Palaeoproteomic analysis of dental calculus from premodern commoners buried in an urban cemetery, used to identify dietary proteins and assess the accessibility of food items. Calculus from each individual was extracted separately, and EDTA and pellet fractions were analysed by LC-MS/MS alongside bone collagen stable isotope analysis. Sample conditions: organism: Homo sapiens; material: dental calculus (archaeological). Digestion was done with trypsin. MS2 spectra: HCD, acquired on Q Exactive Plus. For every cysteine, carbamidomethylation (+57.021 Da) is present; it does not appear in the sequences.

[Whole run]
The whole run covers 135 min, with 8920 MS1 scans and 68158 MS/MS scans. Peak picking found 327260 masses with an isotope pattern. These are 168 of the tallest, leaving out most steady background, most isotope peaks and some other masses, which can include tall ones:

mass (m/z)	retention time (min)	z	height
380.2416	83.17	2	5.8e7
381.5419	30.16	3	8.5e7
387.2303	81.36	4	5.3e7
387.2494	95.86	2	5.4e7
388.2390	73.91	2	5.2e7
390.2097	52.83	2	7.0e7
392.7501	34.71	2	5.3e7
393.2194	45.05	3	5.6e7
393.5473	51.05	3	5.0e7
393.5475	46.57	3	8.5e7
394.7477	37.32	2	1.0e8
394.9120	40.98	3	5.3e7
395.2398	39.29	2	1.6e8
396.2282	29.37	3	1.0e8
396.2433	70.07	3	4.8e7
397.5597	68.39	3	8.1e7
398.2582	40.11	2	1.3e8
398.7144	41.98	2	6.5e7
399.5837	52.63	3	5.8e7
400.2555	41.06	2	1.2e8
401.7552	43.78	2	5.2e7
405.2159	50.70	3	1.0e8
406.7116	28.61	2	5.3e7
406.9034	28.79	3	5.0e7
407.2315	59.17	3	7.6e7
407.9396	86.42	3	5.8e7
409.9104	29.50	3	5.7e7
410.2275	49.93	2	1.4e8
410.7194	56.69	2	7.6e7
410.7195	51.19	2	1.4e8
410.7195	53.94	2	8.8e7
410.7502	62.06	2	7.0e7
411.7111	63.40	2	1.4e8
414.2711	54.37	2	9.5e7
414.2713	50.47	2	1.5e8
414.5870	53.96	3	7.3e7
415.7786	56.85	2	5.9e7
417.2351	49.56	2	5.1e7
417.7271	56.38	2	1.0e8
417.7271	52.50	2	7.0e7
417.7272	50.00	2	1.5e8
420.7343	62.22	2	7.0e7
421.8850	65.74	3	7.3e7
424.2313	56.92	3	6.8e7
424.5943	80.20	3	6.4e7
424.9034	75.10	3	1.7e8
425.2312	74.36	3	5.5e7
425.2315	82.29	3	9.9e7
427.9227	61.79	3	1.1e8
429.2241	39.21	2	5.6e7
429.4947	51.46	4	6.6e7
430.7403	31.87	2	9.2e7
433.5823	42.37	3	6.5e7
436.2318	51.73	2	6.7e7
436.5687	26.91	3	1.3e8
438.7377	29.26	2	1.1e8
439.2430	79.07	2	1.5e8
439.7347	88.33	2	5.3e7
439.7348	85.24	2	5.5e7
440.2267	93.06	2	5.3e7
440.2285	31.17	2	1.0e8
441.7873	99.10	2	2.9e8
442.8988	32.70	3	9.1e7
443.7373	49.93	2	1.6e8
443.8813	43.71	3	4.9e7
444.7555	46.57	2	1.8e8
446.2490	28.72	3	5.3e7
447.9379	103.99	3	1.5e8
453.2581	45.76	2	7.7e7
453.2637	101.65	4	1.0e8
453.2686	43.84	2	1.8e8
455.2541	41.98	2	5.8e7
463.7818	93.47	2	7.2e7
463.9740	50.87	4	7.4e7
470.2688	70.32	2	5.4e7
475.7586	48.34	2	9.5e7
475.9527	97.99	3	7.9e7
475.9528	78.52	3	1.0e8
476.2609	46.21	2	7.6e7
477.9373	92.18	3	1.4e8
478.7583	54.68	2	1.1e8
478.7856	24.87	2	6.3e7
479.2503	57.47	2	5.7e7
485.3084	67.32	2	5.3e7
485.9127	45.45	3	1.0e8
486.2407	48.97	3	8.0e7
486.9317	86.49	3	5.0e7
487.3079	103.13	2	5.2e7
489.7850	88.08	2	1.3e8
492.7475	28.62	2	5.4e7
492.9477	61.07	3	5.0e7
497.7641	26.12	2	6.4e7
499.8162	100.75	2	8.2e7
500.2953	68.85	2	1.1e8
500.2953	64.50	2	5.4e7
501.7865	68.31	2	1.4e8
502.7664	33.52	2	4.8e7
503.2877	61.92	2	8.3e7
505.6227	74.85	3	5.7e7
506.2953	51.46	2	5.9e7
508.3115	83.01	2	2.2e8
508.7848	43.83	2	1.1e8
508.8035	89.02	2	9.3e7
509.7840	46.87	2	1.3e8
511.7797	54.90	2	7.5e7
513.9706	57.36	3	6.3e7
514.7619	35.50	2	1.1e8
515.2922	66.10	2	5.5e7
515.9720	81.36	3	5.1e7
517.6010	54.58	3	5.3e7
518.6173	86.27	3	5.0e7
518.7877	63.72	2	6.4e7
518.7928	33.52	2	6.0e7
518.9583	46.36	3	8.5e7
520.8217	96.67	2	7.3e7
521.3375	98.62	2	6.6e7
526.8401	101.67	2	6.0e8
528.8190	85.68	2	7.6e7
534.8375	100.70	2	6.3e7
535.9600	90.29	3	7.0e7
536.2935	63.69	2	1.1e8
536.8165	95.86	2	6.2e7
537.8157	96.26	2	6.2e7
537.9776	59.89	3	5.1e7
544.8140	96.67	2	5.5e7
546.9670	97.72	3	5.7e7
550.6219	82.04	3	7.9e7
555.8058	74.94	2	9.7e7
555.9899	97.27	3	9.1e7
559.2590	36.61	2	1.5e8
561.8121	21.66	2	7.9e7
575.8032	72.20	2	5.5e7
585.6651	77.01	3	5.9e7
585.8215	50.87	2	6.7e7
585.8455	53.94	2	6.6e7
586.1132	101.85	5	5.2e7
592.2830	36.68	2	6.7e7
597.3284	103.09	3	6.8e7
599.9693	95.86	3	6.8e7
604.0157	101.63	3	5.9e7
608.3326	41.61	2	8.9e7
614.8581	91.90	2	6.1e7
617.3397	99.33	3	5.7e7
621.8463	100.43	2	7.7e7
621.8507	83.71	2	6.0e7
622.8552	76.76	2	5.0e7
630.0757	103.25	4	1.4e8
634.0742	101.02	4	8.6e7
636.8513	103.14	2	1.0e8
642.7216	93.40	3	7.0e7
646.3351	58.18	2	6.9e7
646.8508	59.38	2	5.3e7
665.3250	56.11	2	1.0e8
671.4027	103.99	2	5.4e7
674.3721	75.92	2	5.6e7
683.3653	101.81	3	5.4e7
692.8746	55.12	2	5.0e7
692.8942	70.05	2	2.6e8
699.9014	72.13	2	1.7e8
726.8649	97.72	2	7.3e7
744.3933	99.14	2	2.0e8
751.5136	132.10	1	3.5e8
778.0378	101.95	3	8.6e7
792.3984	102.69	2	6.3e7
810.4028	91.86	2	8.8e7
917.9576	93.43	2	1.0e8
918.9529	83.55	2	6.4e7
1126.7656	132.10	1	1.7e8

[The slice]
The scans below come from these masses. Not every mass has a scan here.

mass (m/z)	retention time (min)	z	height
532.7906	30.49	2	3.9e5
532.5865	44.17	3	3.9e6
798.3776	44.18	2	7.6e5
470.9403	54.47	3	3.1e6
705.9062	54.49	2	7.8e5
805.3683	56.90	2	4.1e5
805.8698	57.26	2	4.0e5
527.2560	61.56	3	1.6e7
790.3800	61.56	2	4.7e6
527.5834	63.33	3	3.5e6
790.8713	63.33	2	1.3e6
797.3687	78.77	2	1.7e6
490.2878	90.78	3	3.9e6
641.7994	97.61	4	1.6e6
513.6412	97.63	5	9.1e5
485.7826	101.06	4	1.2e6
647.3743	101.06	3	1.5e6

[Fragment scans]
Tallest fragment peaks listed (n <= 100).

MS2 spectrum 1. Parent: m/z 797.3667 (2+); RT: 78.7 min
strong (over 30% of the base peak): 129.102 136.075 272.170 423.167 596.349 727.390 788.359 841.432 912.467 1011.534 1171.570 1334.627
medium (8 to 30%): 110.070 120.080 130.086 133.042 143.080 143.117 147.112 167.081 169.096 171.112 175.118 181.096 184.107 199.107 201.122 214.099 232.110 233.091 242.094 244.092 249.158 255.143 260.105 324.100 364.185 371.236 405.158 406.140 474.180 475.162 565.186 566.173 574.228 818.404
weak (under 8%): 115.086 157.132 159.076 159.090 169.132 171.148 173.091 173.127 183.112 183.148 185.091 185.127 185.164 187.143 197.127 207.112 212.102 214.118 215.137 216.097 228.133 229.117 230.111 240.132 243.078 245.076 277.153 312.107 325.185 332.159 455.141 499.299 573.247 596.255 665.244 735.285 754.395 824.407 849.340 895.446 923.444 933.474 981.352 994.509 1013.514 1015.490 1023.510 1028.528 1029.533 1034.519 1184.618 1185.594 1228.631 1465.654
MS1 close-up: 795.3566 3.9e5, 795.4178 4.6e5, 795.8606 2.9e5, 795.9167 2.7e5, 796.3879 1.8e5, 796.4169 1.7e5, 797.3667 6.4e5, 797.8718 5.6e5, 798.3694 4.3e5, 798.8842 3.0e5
Candidates, best first:
#1 QMYCVANMPGAVPR, 99%
Peak annotations: 133.04 [immonium C(cam)], 136.08 [immonium Y], 143.12 [int(VA-CO)], 169.13 [int(VP-CO)], 171.11 [int(VA)], 175.12 [y1+], 197.13 [int(VP)], 228.13 [int(GAV)], 232.11 [a2+], 242.09 [b2-H2O+], 243.08 [b2-NH3+], 255.14 [y2-NH3+], 260.11 [b2+], 272.17 [y2+], 324.10 [int(YC)], 325.19 [int(PGAV)], 371.24 [y3+], 405.16 [b3-H2O+], 406.14 [b3-NH3+], 423.17 [b3+], 455.14 [int(MYC)], 499.30 [y5+], 565.19 [b4-H2O+], 566.17 [b4-NH3+], 596.35 [y6+], 665.24 [b5-NH3+], 727.39 [y7+], 735.29 [b6-H2O+], 788.36 [precursor-H2O++], 824.41 [y8-NH3+], 841.43 [y8+], 849.34 [b7-H2O+], 895.45 [y9-NH3+], 912.47 [y9+], 981.35 [b8-NH3+], 994.51 [y10-NH3+], 1011.53 [y10+], 1171.57 [y11+], 1334.63 [y12+], 1465.65 [y13+]

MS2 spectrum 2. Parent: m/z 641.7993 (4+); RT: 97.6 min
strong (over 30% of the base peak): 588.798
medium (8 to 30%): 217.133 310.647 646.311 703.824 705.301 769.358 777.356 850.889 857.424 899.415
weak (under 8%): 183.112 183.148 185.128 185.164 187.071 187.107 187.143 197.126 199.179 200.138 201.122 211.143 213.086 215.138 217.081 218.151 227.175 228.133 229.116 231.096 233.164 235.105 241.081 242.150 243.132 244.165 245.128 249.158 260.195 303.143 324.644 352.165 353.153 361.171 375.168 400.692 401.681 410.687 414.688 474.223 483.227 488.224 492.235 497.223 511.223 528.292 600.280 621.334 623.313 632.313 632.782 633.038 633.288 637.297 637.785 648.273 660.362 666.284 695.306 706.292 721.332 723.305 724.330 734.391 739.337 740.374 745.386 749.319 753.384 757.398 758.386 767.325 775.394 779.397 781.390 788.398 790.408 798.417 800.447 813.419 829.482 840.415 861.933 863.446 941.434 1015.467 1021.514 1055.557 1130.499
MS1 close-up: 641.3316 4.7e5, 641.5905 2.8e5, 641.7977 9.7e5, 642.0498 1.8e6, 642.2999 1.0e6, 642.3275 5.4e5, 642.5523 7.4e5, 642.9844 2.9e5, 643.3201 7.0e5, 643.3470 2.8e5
Candidates, best first:
#1 EEGGRHTPFFN[+0.9840]N[+0.9840]YRPQFYFR, 99%
Peak annotations: 187.07 [int(EG)], 217.13 [int(PF-CO)], 231.10 [a2+], 241.08 [b2-H2O+], 245.13 [int(PF)], 324.64 [b6-H2O++], 375.17 [b7-H2O++], 483.23 [int(HTPF)], 497.22 [b9-H2O++], 511.22 [b5-H2O+], 588.80 [y8++], 632.31 [y4+], 637.30 [precursor-H2O++++], 646.31 [y9++], 648.27 [b6-H2O+], 666.28 [b6+], 695.31 [y10-NH3++], 703.82 [y10++], 749.32 [b7-H2O+], 767.33 [b13-H2O++], 769.36 [y18+++], 777.36 [y11++], 850.89 [y12++], 857.42 [y6+], 899.42 [y13++], 941.43 [y14-NH3++]

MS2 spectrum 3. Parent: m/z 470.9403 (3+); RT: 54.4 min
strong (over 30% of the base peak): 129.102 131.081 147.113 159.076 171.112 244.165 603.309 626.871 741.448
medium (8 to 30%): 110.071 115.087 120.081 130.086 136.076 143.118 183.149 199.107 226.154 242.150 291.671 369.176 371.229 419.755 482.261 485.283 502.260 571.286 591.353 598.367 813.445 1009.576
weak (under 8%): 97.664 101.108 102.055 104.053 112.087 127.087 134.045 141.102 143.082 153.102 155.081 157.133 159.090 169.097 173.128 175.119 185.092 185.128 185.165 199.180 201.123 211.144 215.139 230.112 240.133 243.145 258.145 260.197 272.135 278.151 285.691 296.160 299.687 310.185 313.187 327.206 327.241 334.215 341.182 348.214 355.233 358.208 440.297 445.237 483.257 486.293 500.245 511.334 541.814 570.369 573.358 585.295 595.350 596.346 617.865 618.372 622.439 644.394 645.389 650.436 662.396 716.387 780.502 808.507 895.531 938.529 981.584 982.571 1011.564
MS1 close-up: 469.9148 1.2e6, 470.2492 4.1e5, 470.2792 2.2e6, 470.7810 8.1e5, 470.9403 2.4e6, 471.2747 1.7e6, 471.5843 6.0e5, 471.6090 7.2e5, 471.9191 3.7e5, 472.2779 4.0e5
Candidates, best first:
#1 SAAVRIPITGSNPK, 99%
Peak annotations: 101.11 [immonium K], 112.09 [immonium R-NH3], 115.09 [int(AA-CO)], 129.10 [y1-H2O+], 130.09 [y1-NH3+], 131.08 [a2+], 143.08 [int(AA)], 143.12 [int(AV-CO)], 147.11 [y1+], 159.08 [b2+], 171.11 [int(AV)], 183.15 [int(IP-CO)], 211.14 [int(IP)], 215.14 [int(IT)], 226.15 [y2-H2O+], 230.11 [b3+], 242.15 [int(AAV)], 243.15 [b5++], 244.17 [y2+], 299.69 [b6++], 341.18 [y3-NH3+], 348.21 [b7++], 358.21 [y3+], 440.30 [int(AVRI)], 445.24 [y4+], 485.28 [b5+], 502.26 [y5+], 541.81 [y10++], 570.37 [a6+], 585.30 [y6-H2O+], 591.35 [y11++], 598.37 [b6+], 603.31 [y6+], 617.87 [y12-H2O++], 618.37 [y12-H2O++ M+1], 626.87 [y12++], 662.40 [y13++], 716.39 [y7+], 808.51 [b8+], 813.45 [y8+]
Probable co-eluting peptide: TPPAAELIK, charge 2, m/z 470.28; its peaks: 199.11 [b2+], 260.20 [y2+], 296.16 [b3+], 573.36 [y5+], 644.39 [y6+], 741.45 [y7+]

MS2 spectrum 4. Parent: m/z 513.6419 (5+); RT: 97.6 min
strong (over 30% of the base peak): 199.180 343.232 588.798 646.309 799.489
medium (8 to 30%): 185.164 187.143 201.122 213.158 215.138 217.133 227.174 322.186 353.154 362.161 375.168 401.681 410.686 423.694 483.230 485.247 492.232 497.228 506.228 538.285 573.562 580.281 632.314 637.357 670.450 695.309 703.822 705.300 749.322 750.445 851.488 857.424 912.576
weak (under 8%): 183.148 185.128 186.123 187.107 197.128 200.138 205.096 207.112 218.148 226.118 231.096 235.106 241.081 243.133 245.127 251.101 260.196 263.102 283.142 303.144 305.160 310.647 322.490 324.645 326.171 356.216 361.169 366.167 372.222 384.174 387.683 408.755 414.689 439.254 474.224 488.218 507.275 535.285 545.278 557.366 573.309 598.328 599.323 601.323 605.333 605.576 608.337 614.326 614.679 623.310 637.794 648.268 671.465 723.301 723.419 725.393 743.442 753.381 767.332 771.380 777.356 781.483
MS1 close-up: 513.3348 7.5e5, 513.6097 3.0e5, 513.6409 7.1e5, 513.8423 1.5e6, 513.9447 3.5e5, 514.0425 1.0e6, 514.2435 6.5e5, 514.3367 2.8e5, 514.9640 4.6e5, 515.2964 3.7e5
The same neutral mass as scan 2, at another charge and at about the same time. Recurring here: scan 2's y4+, y6+, y8++, y9++, y10++ and y11++.
Candidates, best first:
#1 EEGGRHTPFFN[+0.9840]N[+0.9840]YRPQFYFR, 99%
Peak annotations: 231.10 [a2+], 241.08 [b2-H2O+], 305.16 [y2-NH3+], 322.19 [y2+], 324.65 [b6-H2O++], 375.17 [b7-H2O++], 384.17 [b7++], 423.69 [b8-H2O++], 483.23 [int(HTPF)], 485.25 [y3+], 497.23 [b9-H2O++], 506.23 [b9++], 545.28 [int(YRPQ)], 580.28 [y8-NH3++], 588.80 [y8++], 632.31 [y4+], 637.79 [y9-NH3++], 646.31 [y9++], 695.31 [y10-NH3++], 703.82 [y10++], 749.32 [b7-H2O+], 767.33 [b7+], 777.36 [y11++], 857.42 [y6+]

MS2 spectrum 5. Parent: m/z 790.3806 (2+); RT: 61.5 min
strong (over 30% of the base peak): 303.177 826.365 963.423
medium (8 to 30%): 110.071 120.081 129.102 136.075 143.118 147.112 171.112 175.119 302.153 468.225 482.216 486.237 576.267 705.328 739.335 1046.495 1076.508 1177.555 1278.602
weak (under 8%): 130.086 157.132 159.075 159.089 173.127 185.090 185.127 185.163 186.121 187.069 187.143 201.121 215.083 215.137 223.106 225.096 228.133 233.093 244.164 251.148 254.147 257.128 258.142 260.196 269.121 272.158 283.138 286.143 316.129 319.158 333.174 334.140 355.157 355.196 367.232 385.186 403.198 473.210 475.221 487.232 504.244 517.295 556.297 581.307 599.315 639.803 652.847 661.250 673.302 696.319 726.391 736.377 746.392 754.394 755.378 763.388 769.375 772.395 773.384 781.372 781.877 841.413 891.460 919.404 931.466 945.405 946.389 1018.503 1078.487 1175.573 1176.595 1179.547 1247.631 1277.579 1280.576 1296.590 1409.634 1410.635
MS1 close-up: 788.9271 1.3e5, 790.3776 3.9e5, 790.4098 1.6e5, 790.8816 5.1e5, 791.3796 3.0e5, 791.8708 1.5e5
Candidates, best first:
#1 GIMTTIHSYTGDQR, 99%
Peak annotations: 110.07 [immonium H], 136.08 [immonium Y], 143.12 [a2+], 159.08 [int(TG)], 171.11 [b2+], 175.12 [y1+], 187.14 [int(TI-CO)], 215.08 [int(MT-H2O)], 215.14 [int(TI)], 225.10 [int(HS)], 233.09 [int(MT)], 251.15 [int(IH)], 302.15 [b3+], 303.18 [y2+], 316.13 [int(MTT-H2O)], 334.14 [int(MTT)], 385.19 [b4-H2O+], 403.20 [b4+], 473.21 [y8-H2O++], 475.22 [y4+], 482.22 [y8++], 486.24 [b5-H2O+], 504.24 [b5+], 576.27 [y5+], 599.32 [b6-H2O+], 639.80 [y11++], 696.32 [y12-H2O++], 705.33 [y12++], 726.39 [a7+], 736.38 [b7-H2O+], 739.34 [y6+], 754.39 [b7+], 781.37 [precursor-H2O++], 781.88 [precursor-H2O++ M+1], 826.37 [y7+], 841.41 [b8+], 945.41 [y8-H2O+], 946.39 [y8-NH3+], 963.42 [y8+], 1076.51 [y9+], 1177.56 [y10+], 1277.58 [b12+], 1278.60 [y11+], 1409.63 [y12+], 1410.64 [y12+ M+1]

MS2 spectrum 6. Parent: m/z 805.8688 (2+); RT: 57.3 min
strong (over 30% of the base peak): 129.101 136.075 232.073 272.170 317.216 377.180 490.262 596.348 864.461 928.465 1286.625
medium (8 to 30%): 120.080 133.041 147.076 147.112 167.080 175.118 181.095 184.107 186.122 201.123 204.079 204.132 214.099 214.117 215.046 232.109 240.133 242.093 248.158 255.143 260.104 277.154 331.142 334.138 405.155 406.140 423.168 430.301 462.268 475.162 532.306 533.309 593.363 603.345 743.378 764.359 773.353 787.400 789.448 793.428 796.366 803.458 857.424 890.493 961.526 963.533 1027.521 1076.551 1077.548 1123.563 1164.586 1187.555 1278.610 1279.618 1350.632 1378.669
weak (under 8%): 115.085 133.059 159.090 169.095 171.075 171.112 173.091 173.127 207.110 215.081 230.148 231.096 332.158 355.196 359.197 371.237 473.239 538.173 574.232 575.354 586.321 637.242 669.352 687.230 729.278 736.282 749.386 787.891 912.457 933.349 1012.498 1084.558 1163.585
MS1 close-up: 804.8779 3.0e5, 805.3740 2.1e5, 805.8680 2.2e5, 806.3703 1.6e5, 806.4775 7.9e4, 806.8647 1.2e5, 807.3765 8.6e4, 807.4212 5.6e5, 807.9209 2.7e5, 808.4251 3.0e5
Candidates, best first:
#1 QMYCVANM[+15.9949]PGAVPR via the M+1 peak, 99%
Peak annotations: 133.04 [immonium C(cam)], 136.08 [immonium Y], 175.12 [y1+], 232.11 [a2+], 242.09 [b2-H2O+], 255.14 [y2-NH3+], 260.10 [b2+], 272.17 [y2+], 331.14 [int(CVA)], 371.24 [y3+], 405.16 [b3-H2O+], 406.14 [b3-NH3+], 423.17 [b3+], 596.35 [y6+], 736.28 [b6-NH3+], 743.38 [y7+], 793.43 [y8-CH4SO+], 796.37 [precursor-H2O++], 857.42 [y8+], 864.46 [y9-CH4SO+], 928.47 [y9+], 963.53 [y10-CH4SO+], 1027.52 [y10+], 1123.56 [y11-CH4SO+], 1187.56 [y11+], 1286.63 [y12-CH4SO+], 1350.63 [y12+]

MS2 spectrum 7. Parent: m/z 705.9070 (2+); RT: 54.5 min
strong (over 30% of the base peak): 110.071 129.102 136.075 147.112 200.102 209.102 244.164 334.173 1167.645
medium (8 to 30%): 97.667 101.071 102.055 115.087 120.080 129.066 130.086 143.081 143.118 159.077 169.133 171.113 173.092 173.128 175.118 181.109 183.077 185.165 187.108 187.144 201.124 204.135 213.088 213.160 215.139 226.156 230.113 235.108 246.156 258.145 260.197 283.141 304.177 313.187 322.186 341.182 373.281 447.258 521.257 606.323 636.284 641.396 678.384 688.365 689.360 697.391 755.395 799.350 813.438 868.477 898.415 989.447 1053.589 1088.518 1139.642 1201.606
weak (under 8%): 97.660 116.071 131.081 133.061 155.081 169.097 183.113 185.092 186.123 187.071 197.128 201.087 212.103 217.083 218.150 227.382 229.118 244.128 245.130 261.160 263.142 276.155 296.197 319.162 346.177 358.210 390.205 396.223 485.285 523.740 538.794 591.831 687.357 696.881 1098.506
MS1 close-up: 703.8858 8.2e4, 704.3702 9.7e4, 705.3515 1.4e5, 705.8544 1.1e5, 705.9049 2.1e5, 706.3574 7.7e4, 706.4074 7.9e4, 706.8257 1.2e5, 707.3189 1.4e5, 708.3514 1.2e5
Same neutral mass as scan 3, at another charge and at about the same time. The peaks in common include that scan's b2+, b3+, b5+, y1+, y2+, y3+ and y8+.
Candidates, best first:
#1 SAAVRIPITGSNPK, 99%
Peak annotations: 129.10 [y1-H2O+], 130.09 [y1-NH3+], 131.08 [a2+], 147.11 [y1+], 159.08 [b2+], 212.10 [b3-H2O+], 226.16 [y2-H2O+], 230.11 [b3+], 244.16 [y2+], 341.18 [y3-NH3+], 358.21 [y3+], 485.29 [b5+], 678.38 [b7-NH3+], 697.39 [precursor-NH3++], 813.44 [y8+], 1053.59 [b11+], 1139.64 [a12+], 1167.65 [b12+]

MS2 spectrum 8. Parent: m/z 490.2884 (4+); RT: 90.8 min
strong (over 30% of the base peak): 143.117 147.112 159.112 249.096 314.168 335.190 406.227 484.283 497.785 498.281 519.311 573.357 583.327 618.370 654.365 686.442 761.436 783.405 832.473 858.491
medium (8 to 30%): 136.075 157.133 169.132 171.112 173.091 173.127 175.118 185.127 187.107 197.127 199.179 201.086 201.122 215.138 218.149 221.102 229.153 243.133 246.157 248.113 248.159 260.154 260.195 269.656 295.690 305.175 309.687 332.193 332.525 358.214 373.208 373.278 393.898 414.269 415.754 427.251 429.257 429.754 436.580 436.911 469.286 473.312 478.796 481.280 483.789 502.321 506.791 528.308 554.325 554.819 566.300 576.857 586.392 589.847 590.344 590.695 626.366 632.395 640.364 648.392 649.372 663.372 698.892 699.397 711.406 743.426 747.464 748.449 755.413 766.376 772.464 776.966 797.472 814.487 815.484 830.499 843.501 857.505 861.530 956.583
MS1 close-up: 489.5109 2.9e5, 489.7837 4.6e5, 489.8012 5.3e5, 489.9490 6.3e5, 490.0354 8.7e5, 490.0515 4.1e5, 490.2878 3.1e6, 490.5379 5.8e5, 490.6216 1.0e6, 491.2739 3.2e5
Candidates, best first:
#1 QHVGIRAIHLAEILASTK via the M+1 peak, 99%
Peak annotations: 147.11 [y1+], 248.11 [b2-H2O+], 248.16 [y2+], 249.10 [b2-NH3+], 314.17 [int(LAE)], 335.19 [y3+], 373.21 [b7-NH3++], 406.23 [y4+], 427.25 [int(LAEI)], 429.26 [b8-H2O++], 497.79 [b9-H2O++], 498.28 [b9-NH3++], 506.79 [b9++], 519.31 [y5+], 554.33 [b10-H2O++], 554.82 [b10-NH3++], 589.85 [b11-H2O++], 590.34 [b11-H2O++ M+1], 632.40 [y6+], 654.37 [b12-H2O++], 663.37 [b12++], 711.41 [b13-NH3++], 743.43 [y7-H2O+], 761.44 [y7+], 832.47 [y8+], 857.51 [b8-H2O+], 858.49 [b8-NH3+]

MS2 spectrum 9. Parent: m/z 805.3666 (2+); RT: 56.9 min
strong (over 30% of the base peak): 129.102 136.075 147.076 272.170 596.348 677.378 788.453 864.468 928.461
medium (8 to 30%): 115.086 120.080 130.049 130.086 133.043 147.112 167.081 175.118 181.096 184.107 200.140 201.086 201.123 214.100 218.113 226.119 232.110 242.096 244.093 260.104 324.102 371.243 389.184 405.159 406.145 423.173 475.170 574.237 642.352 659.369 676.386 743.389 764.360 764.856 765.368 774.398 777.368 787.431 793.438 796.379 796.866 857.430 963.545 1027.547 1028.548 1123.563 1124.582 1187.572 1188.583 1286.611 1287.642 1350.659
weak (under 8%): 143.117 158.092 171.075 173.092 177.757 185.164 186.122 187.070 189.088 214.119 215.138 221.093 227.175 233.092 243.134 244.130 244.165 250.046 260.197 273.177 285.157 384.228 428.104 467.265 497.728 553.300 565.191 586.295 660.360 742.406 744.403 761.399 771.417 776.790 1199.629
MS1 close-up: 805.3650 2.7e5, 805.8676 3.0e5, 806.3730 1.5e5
Relative to scan 1, this peptide measures about 16.00 Da heavier. The peaks in common include that scan's b2+, b3+, y1+, y2+, y3+ and y6+. Moved by the same mass: scan 1's y7+ to 743.39, y8+ to 857.43, y9+ to 928.46, y10+ to 1027.55, y11+ to 1187.57.
Candidates, best first:
#1 QMYCVANM[+15.9949]PGAVPR, 99%
Peak annotations: 133.04 [immonium C(cam)], 136.08 [immonium Y], 158.09 [y1-NH3+], 175.12 [y1+], 226.12 [int(PGA)], 232.11 [a2+], 242.10 [b2-H2O+], 260.10 [b2+], 272.17 [y2+], 285.16 [int(VAN)], 371.24 [y3+], 405.16 [b3-H2O+], 406.15 [b3-NH3+], 423.17 [b3+], 565.19 [b4-H2O+], 596.35 [y6+], 743.39 [y7+], 796.87 [precursor-NH3++], 857.43 [y8+], 864.47 [y9-CH4SO+], 928.46 [y9+], 1027.55 [y10+], 1123.56 [y11-CH4SO+], 1187.57 [y11+], 1188.58 [y11+ M+1]

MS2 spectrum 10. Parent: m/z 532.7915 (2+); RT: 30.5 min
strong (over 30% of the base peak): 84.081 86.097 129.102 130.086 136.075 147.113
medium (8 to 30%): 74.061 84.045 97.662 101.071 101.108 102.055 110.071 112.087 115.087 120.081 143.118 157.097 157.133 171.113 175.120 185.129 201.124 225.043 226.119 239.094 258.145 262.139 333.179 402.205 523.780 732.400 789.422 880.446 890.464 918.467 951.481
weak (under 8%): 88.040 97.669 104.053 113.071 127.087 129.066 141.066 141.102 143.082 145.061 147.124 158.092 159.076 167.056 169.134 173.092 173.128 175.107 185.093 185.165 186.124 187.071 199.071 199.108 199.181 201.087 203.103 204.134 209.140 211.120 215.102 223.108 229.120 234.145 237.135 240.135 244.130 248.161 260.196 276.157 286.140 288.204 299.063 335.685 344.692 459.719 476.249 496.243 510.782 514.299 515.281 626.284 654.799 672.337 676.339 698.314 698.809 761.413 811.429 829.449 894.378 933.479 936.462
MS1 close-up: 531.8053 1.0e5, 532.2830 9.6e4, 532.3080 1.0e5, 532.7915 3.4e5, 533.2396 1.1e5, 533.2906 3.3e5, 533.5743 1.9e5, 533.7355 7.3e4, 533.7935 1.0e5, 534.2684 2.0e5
Candidates, best first:
#1 LAN[+0.9840]RLYGEK, 98%
Peak annotations: 84.05 [immonium E-H2O], 84.08 [immonium K-NH3], 86.10 [immonium L/I], 101.11 [immonium K], 102.06 [immonium E], 112.09 [immonium R-NH3], 129.10 [y1-H2O+], 130.09 [y1-NH3+], 136.08 [immonium Y], 147.11 [y1+], 157.13 [a2+], 185.13 [b2+], 258.15 [y2-H2O+], 276.16 [y2+], 333.18 [y3+], 476.25 [y8++], 496.24 [y4+], 523.78 [precursor-H2O++], 732.40 [b6+], 789.42 [b7+], 880.45 [y7+], 918.47 [b8+], 933.48 [y8-H2O+], 951.48 [y8+]

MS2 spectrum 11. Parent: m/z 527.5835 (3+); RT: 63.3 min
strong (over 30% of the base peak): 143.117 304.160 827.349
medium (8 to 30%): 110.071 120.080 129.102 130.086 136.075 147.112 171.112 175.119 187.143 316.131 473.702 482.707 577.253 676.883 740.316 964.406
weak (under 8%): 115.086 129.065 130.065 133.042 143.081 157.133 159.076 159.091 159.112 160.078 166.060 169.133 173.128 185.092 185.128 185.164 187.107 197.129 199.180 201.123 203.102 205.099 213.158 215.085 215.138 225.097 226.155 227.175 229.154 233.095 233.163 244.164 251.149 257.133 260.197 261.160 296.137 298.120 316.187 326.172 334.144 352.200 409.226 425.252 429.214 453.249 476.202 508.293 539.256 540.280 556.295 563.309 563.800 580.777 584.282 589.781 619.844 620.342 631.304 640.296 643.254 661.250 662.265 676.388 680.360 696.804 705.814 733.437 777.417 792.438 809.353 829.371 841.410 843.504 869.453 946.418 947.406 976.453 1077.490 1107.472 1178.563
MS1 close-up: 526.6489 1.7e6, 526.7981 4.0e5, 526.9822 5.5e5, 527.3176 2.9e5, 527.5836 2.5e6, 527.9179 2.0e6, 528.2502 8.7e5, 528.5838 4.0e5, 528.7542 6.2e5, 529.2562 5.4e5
Relative to scan 5, this peptide measures about 0.98 Da heavier. Shared peaks include scan 5's b2+, b8+ and y1+. Shifted by that mass: scan 5's y2+ to 304.16, y4+ to 476.20, y5+ to 577.25, y6+ to 740.32, y7+ to 827.35.
Candidates, best first:
#1 GIMTTIHSYTGDQ[+0.9840]R, 99%
Peak annotations: 110.07 [immonium H], 136.08 [immonium Y], 143.12 [a2+], 159.08 [int(TG)], 171.11 [b2+], 175.12 [y1+], 185.09 [int(TT-H2O)], 187.14 [int(TI-CO)], 197.13 [int(TI-H2O)], 203.10 [int(TT)], 205.10 [int(MT-CO)], 215.09 [int(MT-H2O)], 215.14 [int(TI)], 225.10 [int(HS)], 233.10 [int(MT)], 251.15 [int(IH)], 304.16 [y2+], 316.13 [int(MTT-H2O)], 316.19 [int(TTI)], 334.14 [int(MTT)], 473.70 [y8-H2O++], 476.20 [y4+], 482.71 [y8++], 577.25 [y5+], 640.30 [y11++], 696.80 [y12-H2O++], 705.81 [y12++], 740.32 [y6+], 827.35 [y7+], 841.41 [b8+], 964.41 [y8+], 1077.49 [y9+]

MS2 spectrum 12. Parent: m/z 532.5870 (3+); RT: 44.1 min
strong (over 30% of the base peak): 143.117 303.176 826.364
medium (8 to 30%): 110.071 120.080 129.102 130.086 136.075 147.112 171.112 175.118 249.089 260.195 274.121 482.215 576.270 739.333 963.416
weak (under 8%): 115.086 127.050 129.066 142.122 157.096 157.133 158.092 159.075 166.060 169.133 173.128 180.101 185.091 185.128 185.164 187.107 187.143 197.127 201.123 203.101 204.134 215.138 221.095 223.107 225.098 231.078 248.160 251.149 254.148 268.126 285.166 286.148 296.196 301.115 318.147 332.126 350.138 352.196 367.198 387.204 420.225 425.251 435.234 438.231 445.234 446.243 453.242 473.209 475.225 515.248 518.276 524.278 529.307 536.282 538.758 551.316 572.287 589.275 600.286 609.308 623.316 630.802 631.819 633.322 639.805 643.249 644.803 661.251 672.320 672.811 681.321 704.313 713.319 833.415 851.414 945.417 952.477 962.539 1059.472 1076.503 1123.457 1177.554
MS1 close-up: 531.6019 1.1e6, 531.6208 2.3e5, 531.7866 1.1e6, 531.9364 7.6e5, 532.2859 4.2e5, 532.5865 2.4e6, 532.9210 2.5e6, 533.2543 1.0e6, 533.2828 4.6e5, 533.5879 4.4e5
Compared with scan 5, the neutral mass is about 15.99 Da heavier. Shared peaks include that scan's y5+, y6+, y7+, y8+, y8++, y9+, y10+ and y11++. Shifted by that mass, divided by the ion's charge: that scan's b3+ to 318.15, y12++ to 713.32.
Candidates, best first:
#1 GIM[+15.9949]TTIHSYTGDQR, 99%
Peak annotations: 110.07 [immonium H], 136.08 [immonium Y], 143.12 [a2+], 158.09 [y1-NH3+], 159.08 [int(TG)], 171.11 [b2+], 175.12 [y1+], 185.09 [int(TT-H2O)], 187.14 [int(TI-CO)], 197.13 [int(TI-H2O)], 203.10 [int(TT)], 215.14 [int(TI)], 221.10 [int(M[+15.9949]T-CO)], 225.10 [int(HS)], 231.08 [int(M[+15.9949]T-H2O)], 249.09 [int(M[+15.9949]T)], 251.15 [int(IH)], 254.15 [b3-CH4SO+], 285.17 [y2-H2O+], 286.15 [y2-NH3+], 301.12 [int(GDQ)], 303.18 [y2+], 318.15 [b3+], 332.13 [int(M[+15.9949]TT-H2O)], 350.14 [int(M[+15.9949]TT)], 352.20 [int(TIH)], 453.24 [int(TTIH)], 473.21 [y8-H2O++], 475.23 [y4+], 482.22 [y8++], 538.76 [y9++], 576.27 [y5+], 589.28 [y10++], 630.80 [y11-H2O++], 633.32 [b6+], 639.81 [y11++], 681.32 [y12-CH4SO++], 704.31 [y12-H2O++], 713.32 [y12++], 739.33 [y6+], 826.36 [y7+], 945.42 [y8-H2O+], 963.42 [y8+], 1059.47 [y9-NH3+], 1076.50 [y9+], 1177.55 [y10+]

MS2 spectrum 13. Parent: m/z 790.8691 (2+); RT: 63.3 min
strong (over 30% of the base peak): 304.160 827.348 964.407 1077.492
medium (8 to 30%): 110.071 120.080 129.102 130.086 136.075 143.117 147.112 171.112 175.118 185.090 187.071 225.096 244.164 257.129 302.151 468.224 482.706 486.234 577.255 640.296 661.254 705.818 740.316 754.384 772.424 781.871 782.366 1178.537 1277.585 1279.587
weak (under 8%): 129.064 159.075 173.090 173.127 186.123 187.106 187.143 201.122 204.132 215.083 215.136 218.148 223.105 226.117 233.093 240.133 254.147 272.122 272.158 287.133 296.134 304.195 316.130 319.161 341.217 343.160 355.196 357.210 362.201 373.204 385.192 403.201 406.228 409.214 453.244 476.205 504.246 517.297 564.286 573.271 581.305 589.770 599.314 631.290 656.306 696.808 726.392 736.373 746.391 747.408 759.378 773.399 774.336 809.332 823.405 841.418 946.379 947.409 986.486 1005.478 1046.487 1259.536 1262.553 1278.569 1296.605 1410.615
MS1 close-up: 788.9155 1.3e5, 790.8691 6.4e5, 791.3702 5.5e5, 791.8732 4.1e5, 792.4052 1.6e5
The same neutral mass as scan 11, at another charge and at about the same time. Recurring here: that scan's y5+, y6+, y7+, y8+, y8++, y9+, y11++ and y12++.
Candidates, best first:
#1 GIMTTIHSYTGDQ[+0.9840]R, 99%
Peak annotations: 110.07 [immonium H], 136.08 [immonium Y], 143.12 [a2+], 159.08 [int(TG)], 171.11 [b2+], 175.12 [y1+], 187.14 [int(TI-CO)], 215.08 [int(MT-H2O)], 215.14 [int(TI)], 225.10 [int(HS)], 233.09 [int(MT)], 287.13 [y2-NH3+], 302.15 [b3+], 304.16 [y2+], 385.19 [b4-H2O+], 403.20 [b4+], 453.24 [int(TTIH)], 476.21 [y4+], 482.71 [y8++], 486.23 [b5-H2O+], 504.25 [b5+], 577.26 [y5+], 589.77 [y10++], 599.31 [b6-H2O+], 631.29 [y11-H2O++], 640.30 [y11++], 696.81 [y12-H2O++], 705.82 [y12++], 726.39 [a7+], 736.37 [b7-H2O+], 740.32 [y6+], 754.38 [b7+], 781.87 [precursor-H2O++], 782.37 [precursor-H2O++ M+1], 809.33 [y7-H2O+], 823.41 [b8-H2O+], 827.35 [y7+], 841.42 [b8+], 964.41 [y8+], 1077.49 [y9+], 1178.54 [y10+], 1262.55 [y11-NH3+], 1277.59 [b12+], 1279.59 [y11+], 1410.62 [y12+]

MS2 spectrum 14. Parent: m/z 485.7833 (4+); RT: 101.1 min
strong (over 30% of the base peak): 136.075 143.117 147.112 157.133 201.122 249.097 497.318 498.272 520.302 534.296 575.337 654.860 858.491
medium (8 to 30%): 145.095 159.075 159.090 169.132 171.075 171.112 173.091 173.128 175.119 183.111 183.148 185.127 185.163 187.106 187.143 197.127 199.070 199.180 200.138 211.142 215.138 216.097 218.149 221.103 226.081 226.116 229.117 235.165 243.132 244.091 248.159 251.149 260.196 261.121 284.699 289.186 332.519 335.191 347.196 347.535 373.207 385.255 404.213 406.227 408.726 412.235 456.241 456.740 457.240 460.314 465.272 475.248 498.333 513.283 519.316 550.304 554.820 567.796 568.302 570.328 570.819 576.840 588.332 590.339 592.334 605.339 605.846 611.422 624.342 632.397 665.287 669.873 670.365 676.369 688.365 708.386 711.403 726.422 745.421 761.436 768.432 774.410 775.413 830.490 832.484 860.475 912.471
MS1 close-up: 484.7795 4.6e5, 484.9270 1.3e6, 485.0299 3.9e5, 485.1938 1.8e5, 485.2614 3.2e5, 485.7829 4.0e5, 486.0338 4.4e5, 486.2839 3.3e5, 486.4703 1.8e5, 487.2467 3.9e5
Candidates, best first:
#1 [-17.0265]-QHVGIRAIHLAEILASTK, 99%
Peak annotations: 147.11 [y1+], 221.10 [a2+], 248.16 [y2+], 249.10 [b2+], 332.52 [b9+++], 335.19 [y3+], 373.21 [b7++], 406.23 [y4+], 498.27 [b9++], 519.32 [y5+], 554.82 [b10++], 590.34 [b11++], 632.40 [y6+], 654.86 [b12++], 711.40 [b13++], 761.44 [y7+], 858.49 [b8+]

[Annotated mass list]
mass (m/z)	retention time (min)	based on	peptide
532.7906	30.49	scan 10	LAN[+0.9840]RLYGEK
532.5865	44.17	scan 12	GIM[+15.9949]TTIHSYTGDQR
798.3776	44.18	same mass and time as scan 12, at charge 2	GIM[+15.9949]TTIHSYTGDQR
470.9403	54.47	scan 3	SAAVRIPITGSNPK
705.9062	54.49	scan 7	SAAVRIPITGSNPK
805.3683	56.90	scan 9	QMYCVANM[+15.9949]PGAVPR
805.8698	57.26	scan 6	QMYCVANM[+15.9949]PGAVPR via the M+1 peak
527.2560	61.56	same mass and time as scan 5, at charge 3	GIMTTIHSYTGDQR
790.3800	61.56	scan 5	GIMTTIHSYTGDQR
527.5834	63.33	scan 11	GIMTTIHSYTGDQ[+0.9840]R
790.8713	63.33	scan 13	GIMTTIHSYTGDQ[+0.9840]R
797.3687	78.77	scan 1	QMYCVANMPGAVPR
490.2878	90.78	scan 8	QHVGIRAIHLAEILASTK via the M+1 peak
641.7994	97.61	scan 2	EEGGRHTPFFN[+0.9840]N[+0.9840]YRPQFYFR
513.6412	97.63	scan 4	EEGGRHTPFFN[+0.9840]N[+0.9840]YRPQFYFR
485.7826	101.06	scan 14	[-17.0265]-QHVGIRAIHLAEILASTK
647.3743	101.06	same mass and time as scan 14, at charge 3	[-17.0265]-QHVGIRAIHLAEILASTK